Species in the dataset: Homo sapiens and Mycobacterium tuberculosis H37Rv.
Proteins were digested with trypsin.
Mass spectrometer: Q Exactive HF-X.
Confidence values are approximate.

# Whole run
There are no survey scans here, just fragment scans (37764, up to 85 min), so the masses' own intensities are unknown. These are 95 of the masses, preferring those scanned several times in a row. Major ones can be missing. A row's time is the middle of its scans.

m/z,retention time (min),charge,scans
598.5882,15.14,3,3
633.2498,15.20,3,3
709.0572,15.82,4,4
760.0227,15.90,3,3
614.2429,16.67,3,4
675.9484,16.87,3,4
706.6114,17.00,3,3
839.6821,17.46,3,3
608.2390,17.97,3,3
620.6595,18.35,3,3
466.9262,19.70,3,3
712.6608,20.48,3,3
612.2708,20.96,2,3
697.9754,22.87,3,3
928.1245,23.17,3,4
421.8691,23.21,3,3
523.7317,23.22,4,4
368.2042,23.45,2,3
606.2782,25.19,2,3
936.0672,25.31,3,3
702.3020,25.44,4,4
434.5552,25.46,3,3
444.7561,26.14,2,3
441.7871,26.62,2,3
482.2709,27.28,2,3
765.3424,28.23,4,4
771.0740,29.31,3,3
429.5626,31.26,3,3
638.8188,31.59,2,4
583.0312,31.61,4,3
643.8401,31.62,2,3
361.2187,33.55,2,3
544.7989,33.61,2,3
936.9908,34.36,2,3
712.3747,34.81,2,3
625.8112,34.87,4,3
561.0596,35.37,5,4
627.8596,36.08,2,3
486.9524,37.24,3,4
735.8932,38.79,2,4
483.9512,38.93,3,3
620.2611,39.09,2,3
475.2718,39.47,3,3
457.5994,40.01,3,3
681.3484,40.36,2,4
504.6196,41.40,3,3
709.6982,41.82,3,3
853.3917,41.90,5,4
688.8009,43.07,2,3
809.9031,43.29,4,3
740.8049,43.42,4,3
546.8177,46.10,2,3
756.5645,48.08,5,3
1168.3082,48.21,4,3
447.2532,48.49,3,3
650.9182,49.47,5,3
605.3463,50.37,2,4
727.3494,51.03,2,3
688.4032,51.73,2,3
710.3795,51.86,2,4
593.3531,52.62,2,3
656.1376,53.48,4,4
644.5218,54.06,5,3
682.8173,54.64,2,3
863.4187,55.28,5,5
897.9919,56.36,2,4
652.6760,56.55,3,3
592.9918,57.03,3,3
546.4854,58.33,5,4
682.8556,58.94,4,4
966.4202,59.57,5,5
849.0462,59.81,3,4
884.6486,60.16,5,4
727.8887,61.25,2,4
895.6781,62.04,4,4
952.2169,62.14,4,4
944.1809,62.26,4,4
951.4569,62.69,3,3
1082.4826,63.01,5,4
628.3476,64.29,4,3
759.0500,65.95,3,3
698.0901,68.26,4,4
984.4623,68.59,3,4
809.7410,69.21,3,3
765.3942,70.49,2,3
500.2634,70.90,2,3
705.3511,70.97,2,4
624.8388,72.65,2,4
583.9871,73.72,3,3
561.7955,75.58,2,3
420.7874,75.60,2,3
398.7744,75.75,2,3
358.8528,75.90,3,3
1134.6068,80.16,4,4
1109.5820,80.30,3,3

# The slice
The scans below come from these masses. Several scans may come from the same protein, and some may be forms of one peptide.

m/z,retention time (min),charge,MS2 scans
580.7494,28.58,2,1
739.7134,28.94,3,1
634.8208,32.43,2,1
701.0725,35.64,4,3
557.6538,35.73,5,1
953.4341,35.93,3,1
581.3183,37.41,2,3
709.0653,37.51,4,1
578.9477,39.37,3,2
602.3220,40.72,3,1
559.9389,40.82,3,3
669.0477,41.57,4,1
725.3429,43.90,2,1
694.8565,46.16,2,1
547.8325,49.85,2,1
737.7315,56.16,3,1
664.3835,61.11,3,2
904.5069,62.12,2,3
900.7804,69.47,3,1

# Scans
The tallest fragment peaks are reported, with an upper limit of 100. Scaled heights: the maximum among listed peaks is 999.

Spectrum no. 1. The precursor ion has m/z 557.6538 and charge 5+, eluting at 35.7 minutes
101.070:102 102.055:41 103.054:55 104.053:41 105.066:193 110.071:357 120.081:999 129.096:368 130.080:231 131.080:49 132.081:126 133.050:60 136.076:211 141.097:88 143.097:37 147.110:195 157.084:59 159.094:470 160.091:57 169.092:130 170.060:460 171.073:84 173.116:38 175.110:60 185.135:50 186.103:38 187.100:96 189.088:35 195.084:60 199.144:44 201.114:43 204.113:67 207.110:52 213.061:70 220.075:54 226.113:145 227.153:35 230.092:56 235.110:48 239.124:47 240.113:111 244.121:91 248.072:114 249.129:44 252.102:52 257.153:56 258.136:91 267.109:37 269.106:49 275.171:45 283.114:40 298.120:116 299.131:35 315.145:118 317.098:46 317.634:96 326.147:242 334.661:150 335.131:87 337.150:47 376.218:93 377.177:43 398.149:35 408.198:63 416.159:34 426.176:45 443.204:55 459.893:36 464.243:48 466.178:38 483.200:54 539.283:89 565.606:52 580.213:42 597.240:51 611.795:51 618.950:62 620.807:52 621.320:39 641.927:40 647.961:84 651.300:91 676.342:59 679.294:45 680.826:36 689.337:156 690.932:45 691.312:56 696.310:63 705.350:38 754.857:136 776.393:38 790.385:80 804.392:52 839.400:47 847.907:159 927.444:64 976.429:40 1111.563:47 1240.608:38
Best hit: unidentified

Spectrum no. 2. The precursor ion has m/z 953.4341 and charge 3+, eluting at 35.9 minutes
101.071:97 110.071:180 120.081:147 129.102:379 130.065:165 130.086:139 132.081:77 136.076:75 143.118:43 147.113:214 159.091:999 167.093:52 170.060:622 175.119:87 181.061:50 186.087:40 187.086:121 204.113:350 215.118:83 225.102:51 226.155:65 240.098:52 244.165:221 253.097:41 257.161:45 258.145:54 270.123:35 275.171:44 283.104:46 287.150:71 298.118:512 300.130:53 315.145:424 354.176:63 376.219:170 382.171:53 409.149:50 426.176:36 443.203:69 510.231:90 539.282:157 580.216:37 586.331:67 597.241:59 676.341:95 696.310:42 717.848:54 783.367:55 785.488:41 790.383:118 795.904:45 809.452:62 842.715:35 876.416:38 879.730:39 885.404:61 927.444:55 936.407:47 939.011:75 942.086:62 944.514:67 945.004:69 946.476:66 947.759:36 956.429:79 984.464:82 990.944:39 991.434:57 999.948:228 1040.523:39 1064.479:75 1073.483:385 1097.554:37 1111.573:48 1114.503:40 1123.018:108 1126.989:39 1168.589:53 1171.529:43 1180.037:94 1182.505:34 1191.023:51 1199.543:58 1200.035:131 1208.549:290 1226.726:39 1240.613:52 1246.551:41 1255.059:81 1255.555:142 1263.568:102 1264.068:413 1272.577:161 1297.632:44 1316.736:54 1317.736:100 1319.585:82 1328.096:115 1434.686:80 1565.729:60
Best hit: WQQGNVFSC[+57.0215]SVMHEALH[+57.0215]NHYTQK
How sure: 40%
Not ruled out: WQQGNVFSC[+57.0215]SVMH[+57.0215]EALHNHYTQK (20%); WQQGNVFSC[+57.0215]SVMHE[+57.0215]ALHNHYTQK (10%); another sequence or form (30%)
Source protein: Immunoglobulin gamma-1 heavy chain (P0DOX5) (or a close relative), if the peptide is right
Matched peaks, taking the likeliest candidate:
mz,ion
159.09,imm W
298.12,b2-NH3
315.15,b2
1264.07,y21-NH3^2
1073.48,y17^2
129.10,y1-H2O
1208.55,y20^2
999.95,y16^2
147.11,y1
110.07,imm H
376.22,y3
1272.58,y21^2
539.28,y4
120.08,imm F
130.09,y1-NH3
1200.04,y20-NH3^2
790.38,y6
1328.10,y22-NH3^2
1123.02,y18^2
1263.57,y21-H2O^2
101.07,imm Q
676.34,y5
1180.04,y19^2
984.46,y7
1434.69,y11
956.43,y15^2
136.08,imm Y
1064.48,y17-H2O^2
287.15,a2
443.20,b3
1565.73,y12
597.24,b5-NH3
1199.54,y20-H2O^2
991.43,y16-NH3^2
783.37,y12^2
258.15,y2-NH3
717.85,y11^2
300.13,internal-QGN
1168.59,y9
257.16,y2-H2O
275.17,y2
1297.63,y10
1171.53,y19-NH3^2
696.31,b6-NH3
186.09,internal-QG
1114.50,y18-NH3^2
990.94,y16-H2O^2
876.42,y14^2
1097.55,y8
947.76,parent-NH3^3
426.18,b3-NH3

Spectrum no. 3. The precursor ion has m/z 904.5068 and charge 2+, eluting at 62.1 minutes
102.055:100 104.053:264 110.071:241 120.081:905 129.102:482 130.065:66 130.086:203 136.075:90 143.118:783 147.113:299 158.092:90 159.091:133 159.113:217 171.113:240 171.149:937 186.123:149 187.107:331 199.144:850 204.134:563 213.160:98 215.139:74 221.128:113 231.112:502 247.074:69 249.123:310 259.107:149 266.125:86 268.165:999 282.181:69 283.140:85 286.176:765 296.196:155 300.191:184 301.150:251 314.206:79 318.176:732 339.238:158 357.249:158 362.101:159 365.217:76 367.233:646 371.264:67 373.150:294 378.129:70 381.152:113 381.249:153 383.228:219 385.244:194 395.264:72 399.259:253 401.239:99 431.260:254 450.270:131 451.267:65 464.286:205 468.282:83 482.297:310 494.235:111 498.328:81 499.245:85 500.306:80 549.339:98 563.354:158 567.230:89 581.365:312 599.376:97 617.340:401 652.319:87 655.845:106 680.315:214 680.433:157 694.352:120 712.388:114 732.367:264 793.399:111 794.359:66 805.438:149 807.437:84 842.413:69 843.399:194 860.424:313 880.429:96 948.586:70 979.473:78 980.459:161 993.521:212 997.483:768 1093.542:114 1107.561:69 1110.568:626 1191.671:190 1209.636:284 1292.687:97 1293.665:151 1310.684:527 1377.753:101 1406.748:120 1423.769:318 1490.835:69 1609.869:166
Best hit: VVSVLTVLHQDWLNGK
How sure: 99%
Source protein: Immunoglobulin gamma-1 heavy chain (P0DOX5) (or a close relative)
Matched peaks:
mz,ion
268.17,b3-H2O
171.15,a2
199.14,b2
997.48,y8
286.18,b3
318.18,y3
367.23,b4-H2O
1110.57,y9
204.13,y2
1310.68,y11
129.10,y1-H2O
617.34,y5
187.11,y2-NH3
1423.77,y12
860.42,y7
581.37,b6-H2O
147.11,y1
1209.64,y10
732.37,y6
431.26,y4
399.26,internal-VSVL
301.15,y3-NH3
110.07,imm H
130.09,y1-NH3
385.24,b4
843.40,y7-NH3
1191.67,b11
300.19,internal-SVL
1609.87,y14
980.46,y8-NH3
357.25,a4
680.43,b7-H2O
296.20,internal-VLT-H2O
1293.67,y11-NH3
805.44,y14^2
186.12,y2-H2O
159.09,imm W
1406.75,y12-NH3
1093.54,y9-NH3
712.39,y12^2
381.15,internal-HQD
494.24,internal-LHQD
655.85,y11^2
1377.75,b12
401.24,internal-SVLT
213.16,internal-VL
599.38,b6
567.23,internal-HQDW
266.13,internal-HQ
499.25,y8^2
498.33,b5
314.21,internal-VLT
979.47,y8-H2O
215.14,internal-LT
948.59,b9
282.18,internal-SVL-H2O
842.41,y7-H2O
1490.84,b13
451.27,internal-TVLH

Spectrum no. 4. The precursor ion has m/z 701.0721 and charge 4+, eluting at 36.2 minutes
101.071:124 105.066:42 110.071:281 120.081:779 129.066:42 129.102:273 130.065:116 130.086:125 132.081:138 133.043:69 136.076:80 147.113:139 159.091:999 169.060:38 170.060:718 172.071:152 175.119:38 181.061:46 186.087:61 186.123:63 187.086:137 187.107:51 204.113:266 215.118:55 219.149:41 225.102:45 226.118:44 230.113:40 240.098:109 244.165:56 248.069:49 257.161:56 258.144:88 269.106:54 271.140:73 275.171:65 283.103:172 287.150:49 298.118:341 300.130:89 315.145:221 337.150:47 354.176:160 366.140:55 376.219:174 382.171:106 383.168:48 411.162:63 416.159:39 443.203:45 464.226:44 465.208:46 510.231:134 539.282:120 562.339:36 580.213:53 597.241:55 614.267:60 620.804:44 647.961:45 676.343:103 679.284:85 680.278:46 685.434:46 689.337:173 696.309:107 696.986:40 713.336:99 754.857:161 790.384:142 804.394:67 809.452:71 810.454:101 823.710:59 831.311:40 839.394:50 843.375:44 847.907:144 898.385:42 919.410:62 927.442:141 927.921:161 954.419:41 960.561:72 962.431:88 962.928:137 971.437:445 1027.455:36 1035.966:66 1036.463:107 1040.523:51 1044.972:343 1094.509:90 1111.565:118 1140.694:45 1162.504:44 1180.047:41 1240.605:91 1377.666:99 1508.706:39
Best hit: WQQGNVFSC[+57.0215]SVMHEALHNHYTQK
How sure: 99%
Source protein: Immunoglobulin gamma-1 heavy chain (P0DOX5) (or a close relative)
Matched peaks:
mz,ion
159.09,imm W
120.08,imm F
971.44,y16^2
1044.97,y17^2
298.12,b2-NH3
110.07,imm H
129.10,y1-H2O
315.15,b2
376.22,y3
689.34,y11^2
927.92,y15^2
754.86,y12^2
172.07,internal-GN
847.91,y14^2
790.38,y6
927.44,y7
147.11,y1
962.93,y16-NH3^2
130.09,y1-NH3
101.07,imm Q
539.28,y4
1111.57,y9
696.31,b6-NH3
1036.46,y17-NH3^2
676.34,y5
713.34,b6
1377.67,y11
1240.61,y10
1094.51,y18^2
300.13,internal-QGN
258.14,y2-NH3
962.43,y16-H2O^2
136.08,imm Y
271.14,internal-GNV
133.04,imm C(cam)
804.39,y13^2
1035.97,y17-H2O^2
275.17,y2
919.41,y15-NH3^2
186.09,internal-QG
614.27,b5
257.16,y2-H2O
597.24,b5-NH3
269.11,internal-MH
187.11,internal-SV
1040.52,y8
839.39,y14-NH3^2
287.15,a2
248.07,internal-SC[+57.0215]
443.20,b3
647.96,y16^3
620.80,y10^2
464.23,y7^2
843.38,b7-NH3
226.12,y5^3
1180.05,y20^2
230.11,internal-TQ
696.99,y17^3
1508.71,y12

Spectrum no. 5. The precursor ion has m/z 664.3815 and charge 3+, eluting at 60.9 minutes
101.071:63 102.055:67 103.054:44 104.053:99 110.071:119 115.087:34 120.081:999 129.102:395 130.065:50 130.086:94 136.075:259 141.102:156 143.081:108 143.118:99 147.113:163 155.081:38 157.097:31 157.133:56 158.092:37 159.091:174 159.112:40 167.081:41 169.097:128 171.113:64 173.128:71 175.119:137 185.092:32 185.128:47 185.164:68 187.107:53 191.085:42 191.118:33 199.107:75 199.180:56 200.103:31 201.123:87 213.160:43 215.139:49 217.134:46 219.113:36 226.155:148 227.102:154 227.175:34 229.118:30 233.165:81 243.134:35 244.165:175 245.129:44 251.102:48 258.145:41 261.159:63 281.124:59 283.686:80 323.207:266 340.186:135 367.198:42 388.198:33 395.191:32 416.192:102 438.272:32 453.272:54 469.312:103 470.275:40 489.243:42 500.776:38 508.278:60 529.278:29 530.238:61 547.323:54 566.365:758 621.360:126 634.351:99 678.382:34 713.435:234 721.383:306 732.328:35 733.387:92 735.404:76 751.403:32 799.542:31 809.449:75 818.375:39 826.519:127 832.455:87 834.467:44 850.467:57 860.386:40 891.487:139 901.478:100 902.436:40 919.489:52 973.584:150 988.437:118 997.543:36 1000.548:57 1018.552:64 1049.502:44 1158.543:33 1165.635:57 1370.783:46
Best hit: PAPELLGGPSVFLFPPKPK
How sure: 99%
Source protein: Immunoglobulin gamma-1 heavy chain (P0DOX5) (or a close relative)
Matched peaks:
mz,ion
120.08,imm F
566.37,y5
129.10,y1-H2O
323.21,internal-PPK
713.44,y6
244.17,y2
147.11,y1
141.10,a2
227.10,internal-PE
973.58,y8
226.16,y2-H2O
891.49,a10
340.19,internal-PEL
169.10,b2
826.52,y7
621.36,b6
469.31,y4
901.48,b10-H2O
143.12,internal-LG-CO
130.09,y1-NH3
832.46,b9
233.17,internal-FL-CO
283.69,y5^2
735.40,b8
199.11,internal-PE-CO
102.06,imm E
1018.55,b11
171.11,internal-LG
261.16,internal-FL
508.28,b5
1165.64,b12
1000.55,b11-H2O
199.18,internal-LL-CO
453.27,internal-PELL
187.11,internal-SV
919.49,b10
215.14,internal-EL-CO
1370.78,y13
217.13,internal-FP-CO
245.13,internal-FP
367.20,a4
167.08,internal-PS-H2O
470.28,internal-FPPK
159.11,internal-SV-CO
155.08,internal-GP
243.13,internal-EL
678.38,b7
227.18,internal-LL
185.09,internal-PS
395.19,b4
157.10,internal-PS-CO

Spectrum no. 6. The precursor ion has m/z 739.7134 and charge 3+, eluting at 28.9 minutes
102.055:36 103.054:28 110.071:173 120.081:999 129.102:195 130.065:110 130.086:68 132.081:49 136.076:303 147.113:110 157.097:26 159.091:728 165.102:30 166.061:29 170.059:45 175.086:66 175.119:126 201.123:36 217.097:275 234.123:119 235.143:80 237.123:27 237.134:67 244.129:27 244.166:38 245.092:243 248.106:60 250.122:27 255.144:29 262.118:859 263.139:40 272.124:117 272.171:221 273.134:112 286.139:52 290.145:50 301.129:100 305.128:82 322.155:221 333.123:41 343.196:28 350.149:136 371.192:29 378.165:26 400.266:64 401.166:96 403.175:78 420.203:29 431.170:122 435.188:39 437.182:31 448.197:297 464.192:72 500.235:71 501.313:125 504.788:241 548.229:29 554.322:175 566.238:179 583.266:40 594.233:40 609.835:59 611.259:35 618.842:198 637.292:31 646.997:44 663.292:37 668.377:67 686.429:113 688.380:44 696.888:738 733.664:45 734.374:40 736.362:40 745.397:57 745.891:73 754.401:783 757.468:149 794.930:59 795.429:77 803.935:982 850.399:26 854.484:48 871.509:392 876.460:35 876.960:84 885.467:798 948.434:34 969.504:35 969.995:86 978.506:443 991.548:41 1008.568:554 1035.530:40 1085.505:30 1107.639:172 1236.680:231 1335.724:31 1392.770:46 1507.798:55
Best hit: FNWYVDGVEVHNAK[+57.0215]TKPR
How sure: 90%
Source protein: Immunoglobulin gamma-1 heavy chain (P0DOX5) (or a close relative)
Matched peaks:
mz,ion
120.08,imm F
803.94,y14^2
262.12,b2
885.47,y15^2
754.40,y13^2
696.89,y12^2
159.09,imm W
1008.57,y8
978.51,y16^2
871.51,y7
136.08,imm Y
448.20,b3
245.09,b2-NH3
504.79,y8^2
1236.68,y10
272.17,y2
322.16,internal-WY-CO
618.84,y10^2
129.10,internal-GV-CO
554.32,y9^2
110.07,imm H
1107.64,y9
757.47,y6
350.15,internal-WY
175.12,y1
501.31,y4
431.17,b3-NH3
234.12,a2
272.12,internal-VDG
686.43,y5
273.13,internal-NW-CO
301.13,internal-NW
401.17,internal-DGVE
970.00,y16-NH3^2
876.96,y15-NH3^2
235.14,internal-YV-CO
795.43,y14-NH3^2
745.89,y13-NH3^2
464.19,internal-NWY
668.38,y11^2
237.13,internal-VH
400.27,y3
609.84,y10-H2O^2
794.93,y14-H2O^2
745.40,y13-H2O^2
1507.80,y13
286.14,internal-GVE
854.48,y7-NH3
1392.77,y12
688.38,y12-NH3^2
991.55,y8-NH3
1035.53,y17^2
263.14,internal-YV
583.27,a4
594.23,b4-NH3
435.19,internal-YVDG
102.06,imm E
969.50,y16-H2O^2
611.26,b4
876.46,y15-H2O^2
255.14,y2-NH3
420.20,a3
371.19,internal-VDGV
157.10,internal-GV
850.40,b14-NH3^2
378.17,internal-YVD

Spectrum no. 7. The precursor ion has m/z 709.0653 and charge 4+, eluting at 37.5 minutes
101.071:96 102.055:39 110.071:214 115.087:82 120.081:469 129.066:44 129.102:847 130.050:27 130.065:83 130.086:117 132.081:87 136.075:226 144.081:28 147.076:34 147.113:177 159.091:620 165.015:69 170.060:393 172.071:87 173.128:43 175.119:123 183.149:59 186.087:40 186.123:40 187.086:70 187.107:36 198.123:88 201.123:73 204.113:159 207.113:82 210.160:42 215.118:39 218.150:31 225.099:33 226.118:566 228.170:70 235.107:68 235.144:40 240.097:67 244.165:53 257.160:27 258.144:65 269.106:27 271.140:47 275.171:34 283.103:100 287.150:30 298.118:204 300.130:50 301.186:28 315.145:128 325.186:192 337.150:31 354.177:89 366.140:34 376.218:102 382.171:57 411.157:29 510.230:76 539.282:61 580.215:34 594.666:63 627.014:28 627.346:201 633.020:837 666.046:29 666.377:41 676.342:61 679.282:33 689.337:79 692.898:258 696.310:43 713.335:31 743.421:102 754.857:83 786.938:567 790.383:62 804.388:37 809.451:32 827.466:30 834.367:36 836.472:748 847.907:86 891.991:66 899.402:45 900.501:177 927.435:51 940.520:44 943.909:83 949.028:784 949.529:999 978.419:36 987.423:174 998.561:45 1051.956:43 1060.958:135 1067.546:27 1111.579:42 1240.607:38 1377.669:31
Best hit: not identified

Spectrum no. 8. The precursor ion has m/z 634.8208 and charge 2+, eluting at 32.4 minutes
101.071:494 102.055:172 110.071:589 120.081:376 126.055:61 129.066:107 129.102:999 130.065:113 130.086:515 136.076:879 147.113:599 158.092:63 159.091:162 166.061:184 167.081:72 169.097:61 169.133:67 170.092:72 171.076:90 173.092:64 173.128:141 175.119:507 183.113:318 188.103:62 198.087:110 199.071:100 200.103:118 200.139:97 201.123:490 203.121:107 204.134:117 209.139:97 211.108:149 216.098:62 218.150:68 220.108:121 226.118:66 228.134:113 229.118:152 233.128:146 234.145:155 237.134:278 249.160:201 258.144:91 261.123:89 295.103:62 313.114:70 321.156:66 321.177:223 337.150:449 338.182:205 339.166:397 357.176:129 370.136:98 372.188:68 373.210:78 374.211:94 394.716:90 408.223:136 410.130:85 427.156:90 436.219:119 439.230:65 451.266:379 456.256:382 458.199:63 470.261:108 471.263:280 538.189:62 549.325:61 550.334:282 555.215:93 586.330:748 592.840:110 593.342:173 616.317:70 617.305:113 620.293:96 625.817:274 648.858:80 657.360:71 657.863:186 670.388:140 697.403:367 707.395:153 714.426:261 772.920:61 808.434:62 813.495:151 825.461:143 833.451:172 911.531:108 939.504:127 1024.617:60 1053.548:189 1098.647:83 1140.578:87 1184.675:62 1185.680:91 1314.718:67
Best hit: QSNNQFVLYR
How sure: 99%
Source protein: Kininogen-1 (KNG1, P01042)
Matched peaks:
mz,ion
136.08,imm Y
175.12,y1
101.07,a1
451.27,y3
120.08,imm F
697.40,y5
550.33,y4
625.82,parent-H2O^2
338.18,y2
1053.55,y8
825.46,y6
939.50,y7
198.09,b2-H2O
199.07,b2-NH3
555.22,b5-NH3
427.16,b4-NH3
1140.58,y9
313.11,b3-NH3
321.16,y2-NH3
158.09,y1-NH3
216.10,b2
188.10,a2
808.43,y6-NH3

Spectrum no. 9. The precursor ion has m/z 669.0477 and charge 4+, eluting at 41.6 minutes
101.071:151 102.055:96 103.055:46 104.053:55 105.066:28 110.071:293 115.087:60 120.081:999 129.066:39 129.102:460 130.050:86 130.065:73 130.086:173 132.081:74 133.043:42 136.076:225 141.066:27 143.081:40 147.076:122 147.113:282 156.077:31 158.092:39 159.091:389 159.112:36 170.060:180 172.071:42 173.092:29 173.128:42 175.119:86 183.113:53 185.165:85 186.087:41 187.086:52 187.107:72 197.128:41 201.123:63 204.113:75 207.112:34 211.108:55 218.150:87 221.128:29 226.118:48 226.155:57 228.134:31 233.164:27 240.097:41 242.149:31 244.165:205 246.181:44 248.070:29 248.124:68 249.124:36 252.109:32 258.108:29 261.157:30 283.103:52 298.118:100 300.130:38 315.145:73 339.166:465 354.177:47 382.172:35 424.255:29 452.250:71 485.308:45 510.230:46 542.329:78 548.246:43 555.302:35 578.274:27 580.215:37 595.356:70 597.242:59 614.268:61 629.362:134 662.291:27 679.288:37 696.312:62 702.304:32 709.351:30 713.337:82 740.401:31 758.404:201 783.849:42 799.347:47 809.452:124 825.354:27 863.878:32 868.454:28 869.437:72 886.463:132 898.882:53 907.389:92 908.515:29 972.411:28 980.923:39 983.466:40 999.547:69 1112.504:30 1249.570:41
Relative to scan 4, the neutral mass is about 128.10 Da lighter. Recurring here: that scan's b2, b5 and b6. Moved by the same mass: that scan's y2 to 147.08 (y1 here), y3 to 248.12 (y2 here), y5 to 548.25 (y4 here), y6 to 662.29 (y5 here), y7 to 799.35 (y6 here).
Best hit: WQQGNVFSC[+57.0215]SVMHEALHNHYTQ
How sure: 99%
Source protein: Immunoglobulin gamma-1 heavy chain (P0DOX5) (or a close relative)
Matched peaks:
mz,ion
120.08,imm F
159.09,imm W
110.07,imm H
136.08,imm Y
101.07,imm Q
147.08,y1
298.12,b2-NH3
102.06,imm E
907.39,y15^2
130.05,y1-NH3
713.34,b6
315.15,b2
248.12,y2
696.31,b6-NH3
614.27,b5
597.24,b5-NH3
104.05,imm M
898.88,y15-NH3^2
799.35,y6
548.25,y4
133.04,imm C(cam)
1249.57,y10
983.47,y8
980.92,y16^2
129.07,y1-H2O
300.13,internal-QGN
863.88,y14^2
1112.50,y9
972.41,y16-NH3^2
662.29,y5

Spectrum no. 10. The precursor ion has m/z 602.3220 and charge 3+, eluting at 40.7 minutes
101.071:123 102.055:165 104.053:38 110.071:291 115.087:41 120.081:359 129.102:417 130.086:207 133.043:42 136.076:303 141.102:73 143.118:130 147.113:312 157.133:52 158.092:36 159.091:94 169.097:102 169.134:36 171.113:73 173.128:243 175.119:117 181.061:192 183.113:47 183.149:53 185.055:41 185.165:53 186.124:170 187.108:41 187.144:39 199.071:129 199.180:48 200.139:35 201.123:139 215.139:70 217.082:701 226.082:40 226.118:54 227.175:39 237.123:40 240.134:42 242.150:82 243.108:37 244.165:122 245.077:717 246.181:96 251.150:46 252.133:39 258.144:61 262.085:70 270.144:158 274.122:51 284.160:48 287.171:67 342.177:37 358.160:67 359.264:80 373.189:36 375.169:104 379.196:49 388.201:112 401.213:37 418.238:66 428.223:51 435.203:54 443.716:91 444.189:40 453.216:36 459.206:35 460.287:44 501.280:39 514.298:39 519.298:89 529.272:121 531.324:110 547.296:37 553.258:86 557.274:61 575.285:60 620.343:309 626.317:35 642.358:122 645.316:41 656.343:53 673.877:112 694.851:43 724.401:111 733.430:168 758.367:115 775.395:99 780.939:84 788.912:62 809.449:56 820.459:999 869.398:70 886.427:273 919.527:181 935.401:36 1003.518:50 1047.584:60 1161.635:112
Best hit: DELTK[+57.0215]NQVSLTC[+57.0215]LVK
How sure: 90%
Source protein: Immunoglobulin gamma-1 heavy chain (P0DOX5) (or a close relative)
Matched peaks:
mz,ion
820.46,y7
245.08,b2
217.08,a2
129.10,y1-H2O
147.11,y1
620.34,y5
886.43,b7
173.13,internal-SL-CO
130.09,y1-NH3
919.53,y8
733.43,y6
102.06,imm E
201.12,internal-SL
101.07,imm Q
529.27,internal-TK[+57.0215]NQ
758.37,b6
673.88,y11^2
1161.64,y10
724.40,y12^2
375.17,internal-LTC[+57.0215]
169.10,internal-VS-H2O
246.18,y2
443.72,b7^2
519.30,y4
780.94,y13^2
359.26,y3
262.09,internal-TC[+57.0215]
215.14,internal-LT
869.40,b7-NH3
287.17,internal-TK[+57.0215]
358.16,b3
1047.58,y9
435.20,b7-NH3^2
428.22,internal-K[+57.0215]NQ
274.12,internal-C[+57.0215]L
183.11,internal-SL-H2O
133.04,imm C(cam)
187.11,internal-VS
514.30,internal-LTK[+57.0215]N
187.14,internal-LT-CO
401.21,internal-TK[+57.0215]N
342.18,internal-NQV
243.11,internal-NQ
373.19,internal-C[+57.0215]LV
626.32,b5-H2O
459.21,b4

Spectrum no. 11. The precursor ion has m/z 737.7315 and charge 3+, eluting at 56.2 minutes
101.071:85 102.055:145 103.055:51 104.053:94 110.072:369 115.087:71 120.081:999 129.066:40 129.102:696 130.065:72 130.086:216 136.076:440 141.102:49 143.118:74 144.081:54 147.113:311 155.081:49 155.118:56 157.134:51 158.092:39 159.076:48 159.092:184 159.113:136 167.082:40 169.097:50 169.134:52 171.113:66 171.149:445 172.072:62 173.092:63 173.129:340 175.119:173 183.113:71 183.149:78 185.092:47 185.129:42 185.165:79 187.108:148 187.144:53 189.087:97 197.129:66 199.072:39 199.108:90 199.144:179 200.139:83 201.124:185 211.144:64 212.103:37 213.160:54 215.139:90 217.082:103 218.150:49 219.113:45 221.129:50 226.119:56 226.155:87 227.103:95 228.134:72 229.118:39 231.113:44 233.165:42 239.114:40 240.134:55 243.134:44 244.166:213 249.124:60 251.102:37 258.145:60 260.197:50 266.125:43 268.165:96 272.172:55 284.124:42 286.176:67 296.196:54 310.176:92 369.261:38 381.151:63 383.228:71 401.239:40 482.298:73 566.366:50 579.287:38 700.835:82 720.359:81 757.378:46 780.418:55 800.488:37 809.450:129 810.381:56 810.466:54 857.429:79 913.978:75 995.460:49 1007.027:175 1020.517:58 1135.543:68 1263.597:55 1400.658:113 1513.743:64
Relative to scan 3, this peptide measures about 403.17 Da heavier. Shared peaks include that scan's b2, b3 and y1. Shifted by that mass, divided by the ion's charge: that scan's y5 to 1020.52 (y8 here), y6 to 1135.54 (y9 here), y7 to 1263.60 (y10 here), y8 to 1400.66 (y11 here), y8^2 to 700.84 (y11^2 here).
Best hit: VVSVLTVLHQDWLN[-17.0265]GKEYK
How sure: 65%
Not ruled out: another sequence or form (35%)
Source protein: Immunoglobulin gamma-1 heavy chain (P0DOX5) (or a close relative), if the peptide is right
Matched peaks:
mz,ion
129.10,y1-H2O
171.15,a2
136.08,imm Y
110.07,imm H
147.11,y1
130.09,y1-NH3
159.09,imm W
199.14,b2
1007.03,y17^2
102.06,imm E
1400.66,y11
268.17,b3-H2O
310.18,y2
101.07,imm Q
700.84,y11^2
857.43,y14^2
913.98,y15^2
1135.54,y9
286.18,b3
1513.74,y12
381.15,internal-HQD
1020.52,y8
1263.60,y10
757.38,y12^2
401.24,internal-SVLT

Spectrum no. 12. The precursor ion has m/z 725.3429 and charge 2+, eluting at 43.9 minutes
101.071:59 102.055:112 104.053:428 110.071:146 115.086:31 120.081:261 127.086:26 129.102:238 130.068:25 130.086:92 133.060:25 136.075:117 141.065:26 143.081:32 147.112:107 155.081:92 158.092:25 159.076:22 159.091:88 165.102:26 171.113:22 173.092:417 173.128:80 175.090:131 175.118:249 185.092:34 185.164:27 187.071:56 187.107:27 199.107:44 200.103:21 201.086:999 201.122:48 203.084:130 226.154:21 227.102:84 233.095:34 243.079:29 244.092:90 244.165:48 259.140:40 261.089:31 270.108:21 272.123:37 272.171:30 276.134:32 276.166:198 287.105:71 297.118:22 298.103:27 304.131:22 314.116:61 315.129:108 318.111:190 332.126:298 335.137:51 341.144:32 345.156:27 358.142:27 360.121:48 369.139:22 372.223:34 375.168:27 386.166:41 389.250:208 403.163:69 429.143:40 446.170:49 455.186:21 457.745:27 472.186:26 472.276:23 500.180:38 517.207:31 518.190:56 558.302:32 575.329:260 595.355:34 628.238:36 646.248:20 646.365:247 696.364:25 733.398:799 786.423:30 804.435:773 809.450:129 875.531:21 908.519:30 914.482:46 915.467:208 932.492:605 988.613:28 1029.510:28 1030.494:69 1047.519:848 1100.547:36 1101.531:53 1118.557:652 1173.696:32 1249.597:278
Best hit: AEMADQASAWLTR
How sure: 99%
Source protein: Complement C4-A (C4A, P0C0L4)
Matched peaks:
mz,ion
201.09,b2
1047.52,y9
733.40,y6
804.44,y7
1118.56,y10
932.49,y8
104.05,imm M
173.09,a2
332.13,b3
1249.60,y11
575.33,y4
175.12,y1
646.37,y5
389.25,y3
915.47,y8-NH3
276.17,y2
318.11,internal-MAD
175.09,internal-MA-CO
203.08,internal-MA
102.06,imm E
315.13,internal-ADQ
244.09,internal-DQ
159.09,imm W
1030.49,y9-NH3
403.16,b4
314.12,b3-H2O
101.07,imm Q
518.19,b5
187.07,internal-AD
1101.53,y10-NH3
446.17,internal-MADQ
914.48,y8-H2O
386.17,internal-ADQA
259.14,y2-NH3
500.18,b5-H2O
628.24,b6-H2O
1100.55,y10-H2O
233.10,internal-EM-CO
372.22,y3-NH3
558.30,y4-NH3
261.09,internal-EM
786.42,y7-H2O
243.08,internal-EM-H2O
1029.51,y9-H2O
457.75,y8-H2O^2
345.16,internal-SAW
375.17,a4
141.07,internal-AS-H2O
158.09,y1-NH3
159.08,internal-AS
304.13,a3
200.10,internal-QA
646.25,b6

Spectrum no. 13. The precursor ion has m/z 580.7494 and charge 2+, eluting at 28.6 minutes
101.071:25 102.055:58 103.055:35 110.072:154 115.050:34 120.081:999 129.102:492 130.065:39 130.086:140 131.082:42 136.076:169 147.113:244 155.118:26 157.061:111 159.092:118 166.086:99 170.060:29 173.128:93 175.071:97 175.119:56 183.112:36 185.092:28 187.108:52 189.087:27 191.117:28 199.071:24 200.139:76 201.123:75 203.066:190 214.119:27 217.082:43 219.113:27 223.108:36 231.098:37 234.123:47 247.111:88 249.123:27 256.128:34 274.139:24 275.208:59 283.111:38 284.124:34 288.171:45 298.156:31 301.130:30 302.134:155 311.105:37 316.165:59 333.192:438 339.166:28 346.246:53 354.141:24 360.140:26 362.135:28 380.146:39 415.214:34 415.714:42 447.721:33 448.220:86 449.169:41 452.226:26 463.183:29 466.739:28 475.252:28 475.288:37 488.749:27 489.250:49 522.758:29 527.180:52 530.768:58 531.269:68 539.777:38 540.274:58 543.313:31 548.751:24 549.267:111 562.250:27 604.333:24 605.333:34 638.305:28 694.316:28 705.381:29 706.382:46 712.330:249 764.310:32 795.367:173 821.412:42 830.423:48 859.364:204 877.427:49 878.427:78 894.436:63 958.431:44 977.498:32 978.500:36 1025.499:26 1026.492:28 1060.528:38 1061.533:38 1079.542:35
Best hit: SDVM[+15.9949]YTDWK
How sure: 99%
Source protein: Alpha-1-acid glycoprotein 2 (ORM2, P19652)
Matched peaks:
mz,ion
129.10,y1-H2O
333.19,y2
712.33,y5
147.11,y1
859.36,y6
203.07,b2
795.37,y6-CH4SO
136.08,imm Y
302.13,b3
130.09,y1-NH3
159.09,imm W
549.27,y4
175.07,a2
448.22,y3
894.44,y7-CH4SO
316.17,y2-NH3
527.18,internal-M[+15.9949]YTD
958.43,y7
449.17,b4
380.15,internal-YTD
284.12,b3-H2O
764.31,b7-CH4SO
362.14,internal-DVM[+15.9949]
694.32,y5-H2O
548.75,parent-CH4SO^2
274.14,a3
Likely also present: KLYHSEAFTVNFGDTEEAKK, charge 4, m/z 579.29; its peaks: y2 275.21, y3 346.25, y4 475.29, y5 604.33, y6 705.38, y8 877.43

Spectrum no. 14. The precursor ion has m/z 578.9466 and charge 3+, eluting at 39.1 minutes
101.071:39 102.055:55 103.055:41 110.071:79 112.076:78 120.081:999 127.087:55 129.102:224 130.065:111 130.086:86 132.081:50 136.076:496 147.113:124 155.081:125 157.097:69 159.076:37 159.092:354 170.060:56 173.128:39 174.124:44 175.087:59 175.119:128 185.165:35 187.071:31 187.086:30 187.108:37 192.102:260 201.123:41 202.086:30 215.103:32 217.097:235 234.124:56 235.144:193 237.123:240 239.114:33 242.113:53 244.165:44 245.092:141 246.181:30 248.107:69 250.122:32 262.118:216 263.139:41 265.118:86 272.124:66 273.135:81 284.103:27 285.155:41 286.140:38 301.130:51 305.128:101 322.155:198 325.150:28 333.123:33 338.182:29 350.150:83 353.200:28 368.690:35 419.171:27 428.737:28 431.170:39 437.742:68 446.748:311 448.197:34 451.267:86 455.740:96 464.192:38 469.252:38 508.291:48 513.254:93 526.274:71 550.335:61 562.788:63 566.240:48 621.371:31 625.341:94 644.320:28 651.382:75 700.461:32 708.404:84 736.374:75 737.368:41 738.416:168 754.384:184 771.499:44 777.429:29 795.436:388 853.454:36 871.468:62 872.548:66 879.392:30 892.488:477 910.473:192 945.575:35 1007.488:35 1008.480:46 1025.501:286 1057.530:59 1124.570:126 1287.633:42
Against scan 6, the neutral mass is about 482.30 Da lighter. Recurring here: scan 6's b2 and b3. Moved by the same mass, divided by the ion's charge: scan 6's y8 to 526.27 (y4 here), y9 to 625.34 (y5 here), y10 to 754.38 (y6 here), y12 to 910.47 (y8 here), y12^2 to 455.74 (y8^2 here).
Best hit: FNWYVDGVEVH[+57.0215]NAK
How sure: 70%
Not ruled out: another sequence or form (30%)
Source protein: Immunoglobulin gamma-1 heavy chain (P0DOX5) (or a close relative), if the peptide is right
Matched peaks:
mz,ion
120.08,imm F
136.08,imm Y
159.09,imm W
1025.50,y9
129.10,y1-H2O
262.12,b2
322.16,internal-WY-CO
235.14,internal-YV-CO
910.47,y8
754.38,y6
245.09,b2-NH3
1124.57,y10
147.11,y1
455.74,y8^2
625.34,y5
513.25,y9^2
130.09,y1-NH3
350.15,internal-WY
273.14,internal-NW-CO
110.07,imm H
736.37,y6-H2O
526.27,y4
157.10,internal-GV
272.12,internal-VDG
562.79,y10^2
234.12,a2
102.06,imm E
301.13,internal-NW
1008.48,y9-NH3
1287.63,y11
263.14,internal-YV
201.12,y2-NH3
431.17,b3-NH3
286.14,internal-GVE
464.19,internal-NWY
187.11,internal-VD-CO
853.45,y7
368.69,y6-H2O^2
1007.49,y9-H2O
448.20,b3
215.10,internal-VD
644.32,y11^2

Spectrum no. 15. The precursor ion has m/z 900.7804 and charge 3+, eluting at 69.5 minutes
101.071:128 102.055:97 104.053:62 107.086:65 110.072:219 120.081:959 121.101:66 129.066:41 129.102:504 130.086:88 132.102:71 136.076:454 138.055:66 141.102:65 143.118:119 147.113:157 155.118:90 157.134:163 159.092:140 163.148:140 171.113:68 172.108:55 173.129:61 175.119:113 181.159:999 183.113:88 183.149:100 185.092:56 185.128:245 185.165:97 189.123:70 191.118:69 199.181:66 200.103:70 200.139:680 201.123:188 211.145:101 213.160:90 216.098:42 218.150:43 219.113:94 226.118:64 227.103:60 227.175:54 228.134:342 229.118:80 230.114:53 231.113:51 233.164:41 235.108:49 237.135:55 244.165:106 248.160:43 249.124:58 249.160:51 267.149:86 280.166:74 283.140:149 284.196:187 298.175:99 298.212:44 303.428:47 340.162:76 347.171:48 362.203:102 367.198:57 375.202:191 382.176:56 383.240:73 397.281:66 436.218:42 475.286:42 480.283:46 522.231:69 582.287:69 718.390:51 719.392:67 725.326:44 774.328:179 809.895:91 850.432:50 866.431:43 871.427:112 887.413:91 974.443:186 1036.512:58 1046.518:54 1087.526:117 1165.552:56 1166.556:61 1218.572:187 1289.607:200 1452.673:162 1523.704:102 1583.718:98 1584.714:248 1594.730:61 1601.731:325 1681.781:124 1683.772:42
Best hit: NIFFSPLSISAAYAMLSLGAC[+57.0215]SHSR
How sure: 99%
Source protein: Kallistatin (SERPINA4, P29622)
Matched peaks:
mz,ion
120.08,imm F
200.14,a2
136.08,imm Y
228.13,b2
110.07,imm H
1289.61,y12
375.20,b3
1218.57,y11
974.44,y9
774.33,y7
1452.67,y13
1681.78,y16
1087.53,y10
175.12,y1
1523.70,y14
298.18,internal-SPL
887.41,y8
280.17,internal-SPL-H2O
104.05,imm M
1594.73,y15
382.18,internal-FFS
1046.52,y20^2
230.11,internal-SAA
235.11,y4-NH3^2

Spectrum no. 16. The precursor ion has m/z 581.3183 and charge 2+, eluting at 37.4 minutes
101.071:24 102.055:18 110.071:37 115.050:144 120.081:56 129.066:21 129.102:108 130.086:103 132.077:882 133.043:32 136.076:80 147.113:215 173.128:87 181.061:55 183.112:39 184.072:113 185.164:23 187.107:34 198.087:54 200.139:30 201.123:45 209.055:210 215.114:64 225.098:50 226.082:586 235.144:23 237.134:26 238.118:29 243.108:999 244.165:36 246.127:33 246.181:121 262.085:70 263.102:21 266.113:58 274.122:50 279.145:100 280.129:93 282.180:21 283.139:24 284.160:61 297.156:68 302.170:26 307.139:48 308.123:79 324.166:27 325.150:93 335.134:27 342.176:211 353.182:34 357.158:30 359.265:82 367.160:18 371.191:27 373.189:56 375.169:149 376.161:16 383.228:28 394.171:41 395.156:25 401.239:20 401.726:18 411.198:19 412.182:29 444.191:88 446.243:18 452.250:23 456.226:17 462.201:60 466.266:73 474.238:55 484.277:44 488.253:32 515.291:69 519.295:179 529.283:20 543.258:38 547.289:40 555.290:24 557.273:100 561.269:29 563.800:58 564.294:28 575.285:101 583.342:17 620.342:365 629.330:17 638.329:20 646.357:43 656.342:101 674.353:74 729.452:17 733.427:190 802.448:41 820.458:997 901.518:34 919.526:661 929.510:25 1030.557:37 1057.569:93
Relative to scan 10, the neutral mass is about 643.32 Da lighter. The peaks in common include scan 10's y1, y2, y3, y4, y5, y6, y7 and y8. Shifted by that mass: that scan's b7 to 243.11 (b2 here).
Best hit: NQVSLTC[+57.0215]LVK
How sure: 99%
Source protein: Immunoglobulin gamma-1 heavy chain (P0DOX5) (or a close relative)
Matched peaks:
mz,ion
243.11,b2
820.46,y7
919.53,y8
226.08,b2-NH3
620.34,y5
147.11,y1
342.18,b3
733.43,y6
519.30,y4
375.17,internal-LTC[+57.0215]
246.18,y2
129.10,y1-H2O
130.09,y1-NH3
325.15,b3-NH3
173.13,internal-SL-CO
359.27,y3
262.09,internal-TC[+57.0215]
515.29,y9-H2O^2
215.11,a2
284.16,internal-SLT-H2O
462.20,internal-SLTC[+57.0215]
373.19,internal-C[+57.0215]LV
474.24,internal-TC[+57.0215]LV
225.10,b2-H2O
274.12,internal-C[+57.0215]L
201.12,internal-SL
802.45,y7-H2O
183.11,internal-SL-H2O
1030.56,y9-NH3
901.52,y8-H2O
187.11,internal-VS
246.13,internal-C[+57.0215]L-CO
133.04,imm C(cam)
488.25,internal-LTC[+57.0215]L
357.16,internal-LTC[+57.0215]-H2O
412.18,b4-NH3
324.17,b3-H2O
302.17,internal-SLT
101.07,imm Q
401.24,internal-VSLT
411.20,b4-H2O
401.73,y7-H2O^2

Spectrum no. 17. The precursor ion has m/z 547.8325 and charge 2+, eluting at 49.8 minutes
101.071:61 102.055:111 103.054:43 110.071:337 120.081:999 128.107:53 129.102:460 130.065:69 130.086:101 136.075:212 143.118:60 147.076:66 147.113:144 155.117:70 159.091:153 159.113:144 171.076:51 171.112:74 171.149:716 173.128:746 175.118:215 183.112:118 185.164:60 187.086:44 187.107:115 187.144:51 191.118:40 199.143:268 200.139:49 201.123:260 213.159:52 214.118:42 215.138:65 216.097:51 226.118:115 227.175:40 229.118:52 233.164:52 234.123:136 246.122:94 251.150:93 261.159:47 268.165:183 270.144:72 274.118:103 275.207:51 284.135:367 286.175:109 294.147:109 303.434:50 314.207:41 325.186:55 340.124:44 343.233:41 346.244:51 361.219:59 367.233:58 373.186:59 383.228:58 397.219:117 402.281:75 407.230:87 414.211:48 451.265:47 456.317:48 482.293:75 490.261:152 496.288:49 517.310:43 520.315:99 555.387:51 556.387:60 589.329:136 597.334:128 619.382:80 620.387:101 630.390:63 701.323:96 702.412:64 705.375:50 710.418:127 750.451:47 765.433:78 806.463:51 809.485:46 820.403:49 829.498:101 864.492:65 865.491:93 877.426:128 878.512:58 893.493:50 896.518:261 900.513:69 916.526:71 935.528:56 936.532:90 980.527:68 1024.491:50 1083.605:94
Against scan 3, this peptide measures about 713.35 Da lighter. The peaks in common include scan 3's b2 and b3. Shifted by that mass: that scan's y7 to 147.08 (y1 here), y8 to 284.14 (y2 here), y9 to 397.22 (y3 here), y10 to 496.29 (y4 here), y11 to 597.33 (y5 here).
Best hit: VVSVLTVLHQ
How sure: 99%
Source protein: Immunoglobulin gamma-1 heavy chain (P0DOX5) (or a close relative)
Matched peaks:
mz,ion
171.15,a2
284.14,y2
110.07,imm H
199.14,b2
896.52,y8
268.17,b3-H2O
597.33,y5
710.42,y6
397.22,y3
286.18,b3
147.08,y1
101.07,imm Q
878.51,y8-H2O
367.23,b4-H2O
496.29,y4
451.27,internal-TVLH
809.49,y7
314.21,internal-VLT

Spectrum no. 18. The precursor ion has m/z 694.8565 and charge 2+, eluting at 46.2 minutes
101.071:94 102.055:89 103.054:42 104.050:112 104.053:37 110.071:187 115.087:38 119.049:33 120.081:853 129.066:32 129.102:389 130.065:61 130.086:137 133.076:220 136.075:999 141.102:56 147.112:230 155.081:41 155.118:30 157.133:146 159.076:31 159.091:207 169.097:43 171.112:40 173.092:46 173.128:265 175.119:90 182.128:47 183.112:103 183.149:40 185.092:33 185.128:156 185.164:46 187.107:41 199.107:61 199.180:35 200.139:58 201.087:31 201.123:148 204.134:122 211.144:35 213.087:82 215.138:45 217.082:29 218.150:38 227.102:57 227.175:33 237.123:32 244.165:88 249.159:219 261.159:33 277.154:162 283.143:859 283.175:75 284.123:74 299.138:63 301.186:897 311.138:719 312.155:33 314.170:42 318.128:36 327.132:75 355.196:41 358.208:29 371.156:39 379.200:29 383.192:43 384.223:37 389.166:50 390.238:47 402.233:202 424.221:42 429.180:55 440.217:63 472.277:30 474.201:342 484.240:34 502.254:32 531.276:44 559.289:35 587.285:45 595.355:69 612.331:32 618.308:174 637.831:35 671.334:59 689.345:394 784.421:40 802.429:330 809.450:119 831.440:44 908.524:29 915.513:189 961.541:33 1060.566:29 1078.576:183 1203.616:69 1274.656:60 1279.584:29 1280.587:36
Best hit: FYYLIASETPGK
How sure: 99%
Source protein: Kallistatin (SERPINA4, P29622)
Matched peaks:
mz,ion
136.08,imm Y
301.19,y3
283.14,a2
120.08,imm F
311.14,b2
689.35,y7
129.10,y1-H2O
474.20,b3
802.43,y8
147.11,y1
249.16,internal-YL-CO
402.23,y4
915.51,y9
1078.58,y10
618.31,y6
277.15,internal-YL
185.13,internal-IA
157.13,internal-IA-CO
130.09,y1-NH3
204.13,y2
102.06,imm E
327.13,internal-YY
283.18,y3-H2O
440.22,internal-YYL
299.14,internal-YY-CO
199.11,internal-TP
671.33,y7-H2O
389.17,internal-ASET
390.24,internal-YLI
587.29,b4
531.28,y5
155.08,internal-PG
187.11,y2-NH3
171.11,internal-TP-CO
784.42,y8-H2O
384.22,y4-H2O
318.13,internal-SET
559.29,a4
199.18,internal-LI-CO
227.18,internal-LI
159.08,internal-AS
217.08,internal-SE
1060.57,y10-H2O

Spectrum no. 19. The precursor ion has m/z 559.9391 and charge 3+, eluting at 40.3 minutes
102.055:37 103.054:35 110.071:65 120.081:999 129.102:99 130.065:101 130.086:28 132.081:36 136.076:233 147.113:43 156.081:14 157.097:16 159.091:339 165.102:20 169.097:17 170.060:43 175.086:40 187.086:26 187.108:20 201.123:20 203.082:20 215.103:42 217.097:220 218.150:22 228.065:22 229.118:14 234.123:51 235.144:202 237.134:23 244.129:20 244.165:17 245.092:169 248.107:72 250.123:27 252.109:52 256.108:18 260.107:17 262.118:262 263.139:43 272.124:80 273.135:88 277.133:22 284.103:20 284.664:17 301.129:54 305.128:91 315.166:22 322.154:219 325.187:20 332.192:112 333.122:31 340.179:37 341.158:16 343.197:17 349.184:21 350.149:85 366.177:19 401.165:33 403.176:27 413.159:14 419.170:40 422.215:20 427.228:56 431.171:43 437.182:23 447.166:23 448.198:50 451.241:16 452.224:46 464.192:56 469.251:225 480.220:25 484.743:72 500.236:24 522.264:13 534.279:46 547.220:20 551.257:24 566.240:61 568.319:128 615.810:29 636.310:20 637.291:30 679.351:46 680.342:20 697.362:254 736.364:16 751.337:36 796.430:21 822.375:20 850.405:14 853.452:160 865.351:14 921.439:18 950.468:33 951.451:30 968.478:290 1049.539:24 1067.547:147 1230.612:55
Against scan 6, the neutral mass is about 539.32 Da lighter. Shared peaks include scan 6's b2 and b3. Shifted by that mass, divided by the ion's charge: that scan's y6 to 218.15 (y2 here), y7 to 332.19 (y3 here), y8 to 469.25 (y4 here), y9 to 568.32 (y5 here), y9^2 to 284.66 (y5^2 here).
Best hit: FNWYVDGVEVHNAK
How sure: 99%
Source protein: Immunoglobulin gamma-1 heavy chain (P0DOX5) (or a close relative)
Matched peaks:
mz,ion
120.08,imm F
159.09,imm W
968.48,y9
262.12,b2
697.36,y6
136.08,imm Y
469.25,y4
322.15,internal-WY-CO
235.14,internal-YV-CO
245.09,b2-NH3
853.45,y8
1067.55,y10
568.32,y5
332.19,y3
129.10,y1-H2O
273.14,internal-NW-CO
350.15,internal-WY
272.12,internal-VDG
484.74,y9^2
110.07,imm H
427.23,y8^2
464.19,internal-NWY
1230.61,y11
301.13,internal-NW
252.11,internal-HN
234.12,a2
448.20,b3
534.28,y10^2
679.35,y6-H2O
452.22,y4-NH3
147.11,y1
431.17,b3-NH3
263.14,internal-YV
215.10,internal-VD
340.18,y6-H2O^2
102.06,imm E
950.47,y9-H2O
401.17,internal-DGVE
951.45,y9-NH3
615.81,y11^2
130.09,y1-NH3
480.22,internal-EVHN
1049.54,y10-H2O
237.13,internal-VH
218.15,y2
315.17,y3-NH3
796.43,y7
349.18,y6^2
201.12,y2-NH3
187.11,internal-VD-CO
422.22,internal-VHNA
680.34,y6-NH3
366.18,internal-EVH
284.66,y5^2
157.10,internal-GV
451.24,y4-H2O
229.12,internal-VE
865.35,b7-NH3

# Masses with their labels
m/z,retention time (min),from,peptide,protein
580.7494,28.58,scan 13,SDVM[+15.9949]YTDWK,ORM2
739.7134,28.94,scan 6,FNWYVDGVEVHNAK[+57.0215]TKPR,Immunoglobulin gamma-1 heavy chain (P0DOX5) (or a close relative)
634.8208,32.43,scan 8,QSNNQFVLYR,KNG1
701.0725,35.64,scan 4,WQQGNVFSC[+57.0215]SVMHEALHNHYTQK,Immunoglobulin gamma-1 heavy chain (P0DOX5) (or a close relative)
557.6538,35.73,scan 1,unlabelled,-
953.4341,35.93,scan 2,WQQGNVFSC[+57.0215]SVMHEALH[+57.0215]NHYTQK (only a guess),"Immunoglobulin gamma-1 heavy chain (P0DOX5) (or a close relative), if the peptide is right"
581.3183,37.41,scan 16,NQVSLTC[+57.0215]LVK,Immunoglobulin gamma-1 heavy chain (P0DOX5) (or a close relative)
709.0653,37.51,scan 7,unlabelled,-
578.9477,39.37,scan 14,FNWYVDGVEVH[+57.0215]NAK (uncertain),"Immunoglobulin gamma-1 heavy chain (P0DOX5) (or a close relative), if the peptide is right"
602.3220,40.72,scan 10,DELTK[+57.0215]NQVSLTC[+57.0215]LVK,Immunoglobulin gamma-1 heavy chain (P0DOX5) (or a close relative)
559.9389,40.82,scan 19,FNWYVDGVEVHNAK,Immunoglobulin gamma-1 heavy chain (P0DOX5) (or a close relative)
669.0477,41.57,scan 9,WQQGNVFSC[+57.0215]SVMHEALHNHYTQ,Immunoglobulin gamma-1 heavy chain (P0DOX5) (or a close relative)
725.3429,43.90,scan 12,AEMADQASAWLTR,C4A
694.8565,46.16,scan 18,FYYLIASETPGK,SERPINA4
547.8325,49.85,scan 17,VVSVLTVLHQ,Immunoglobulin gamma-1 heavy chain (P0DOX5) (or a close relative)
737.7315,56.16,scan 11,VVSVLTVLHQDWLN[-17.0265]GKEYK (uncertain),"Immunoglobulin gamma-1 heavy chain (P0DOX5) (or a close relative), if the peptide is right"
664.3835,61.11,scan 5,PAPELLGGPSVFLFPPKPK,Immunoglobulin gamma-1 heavy chain (P0DOX5) (or a close relative)
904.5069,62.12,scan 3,VVSVLTVLHQDWLNGK,Immunoglobulin gamma-1 heavy chain (P0DOX5) (or a close relative)
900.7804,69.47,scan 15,NIFFSPLSISAAYAMLSLGAC[+57.0215]SHSR,SERPINA4

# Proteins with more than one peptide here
- Scans 3, 4, 5, 6, 9, 10, 16, 17 and 19: 9 peptides of Immunoglobulin gamma-1 heavy chain (P0DOX5). These scans cover residues 232-250, 277-294, 304-319, 358-372 and 419-441 of its 449 residues. Each could also come from a close relative. Scans 2, 11 and 14 may belong here too.
- Scans 15 and 18: 2 peptides of Kallistatin (SERPINA4, P29622). These scans cover residues 62-98 of its 427 residues.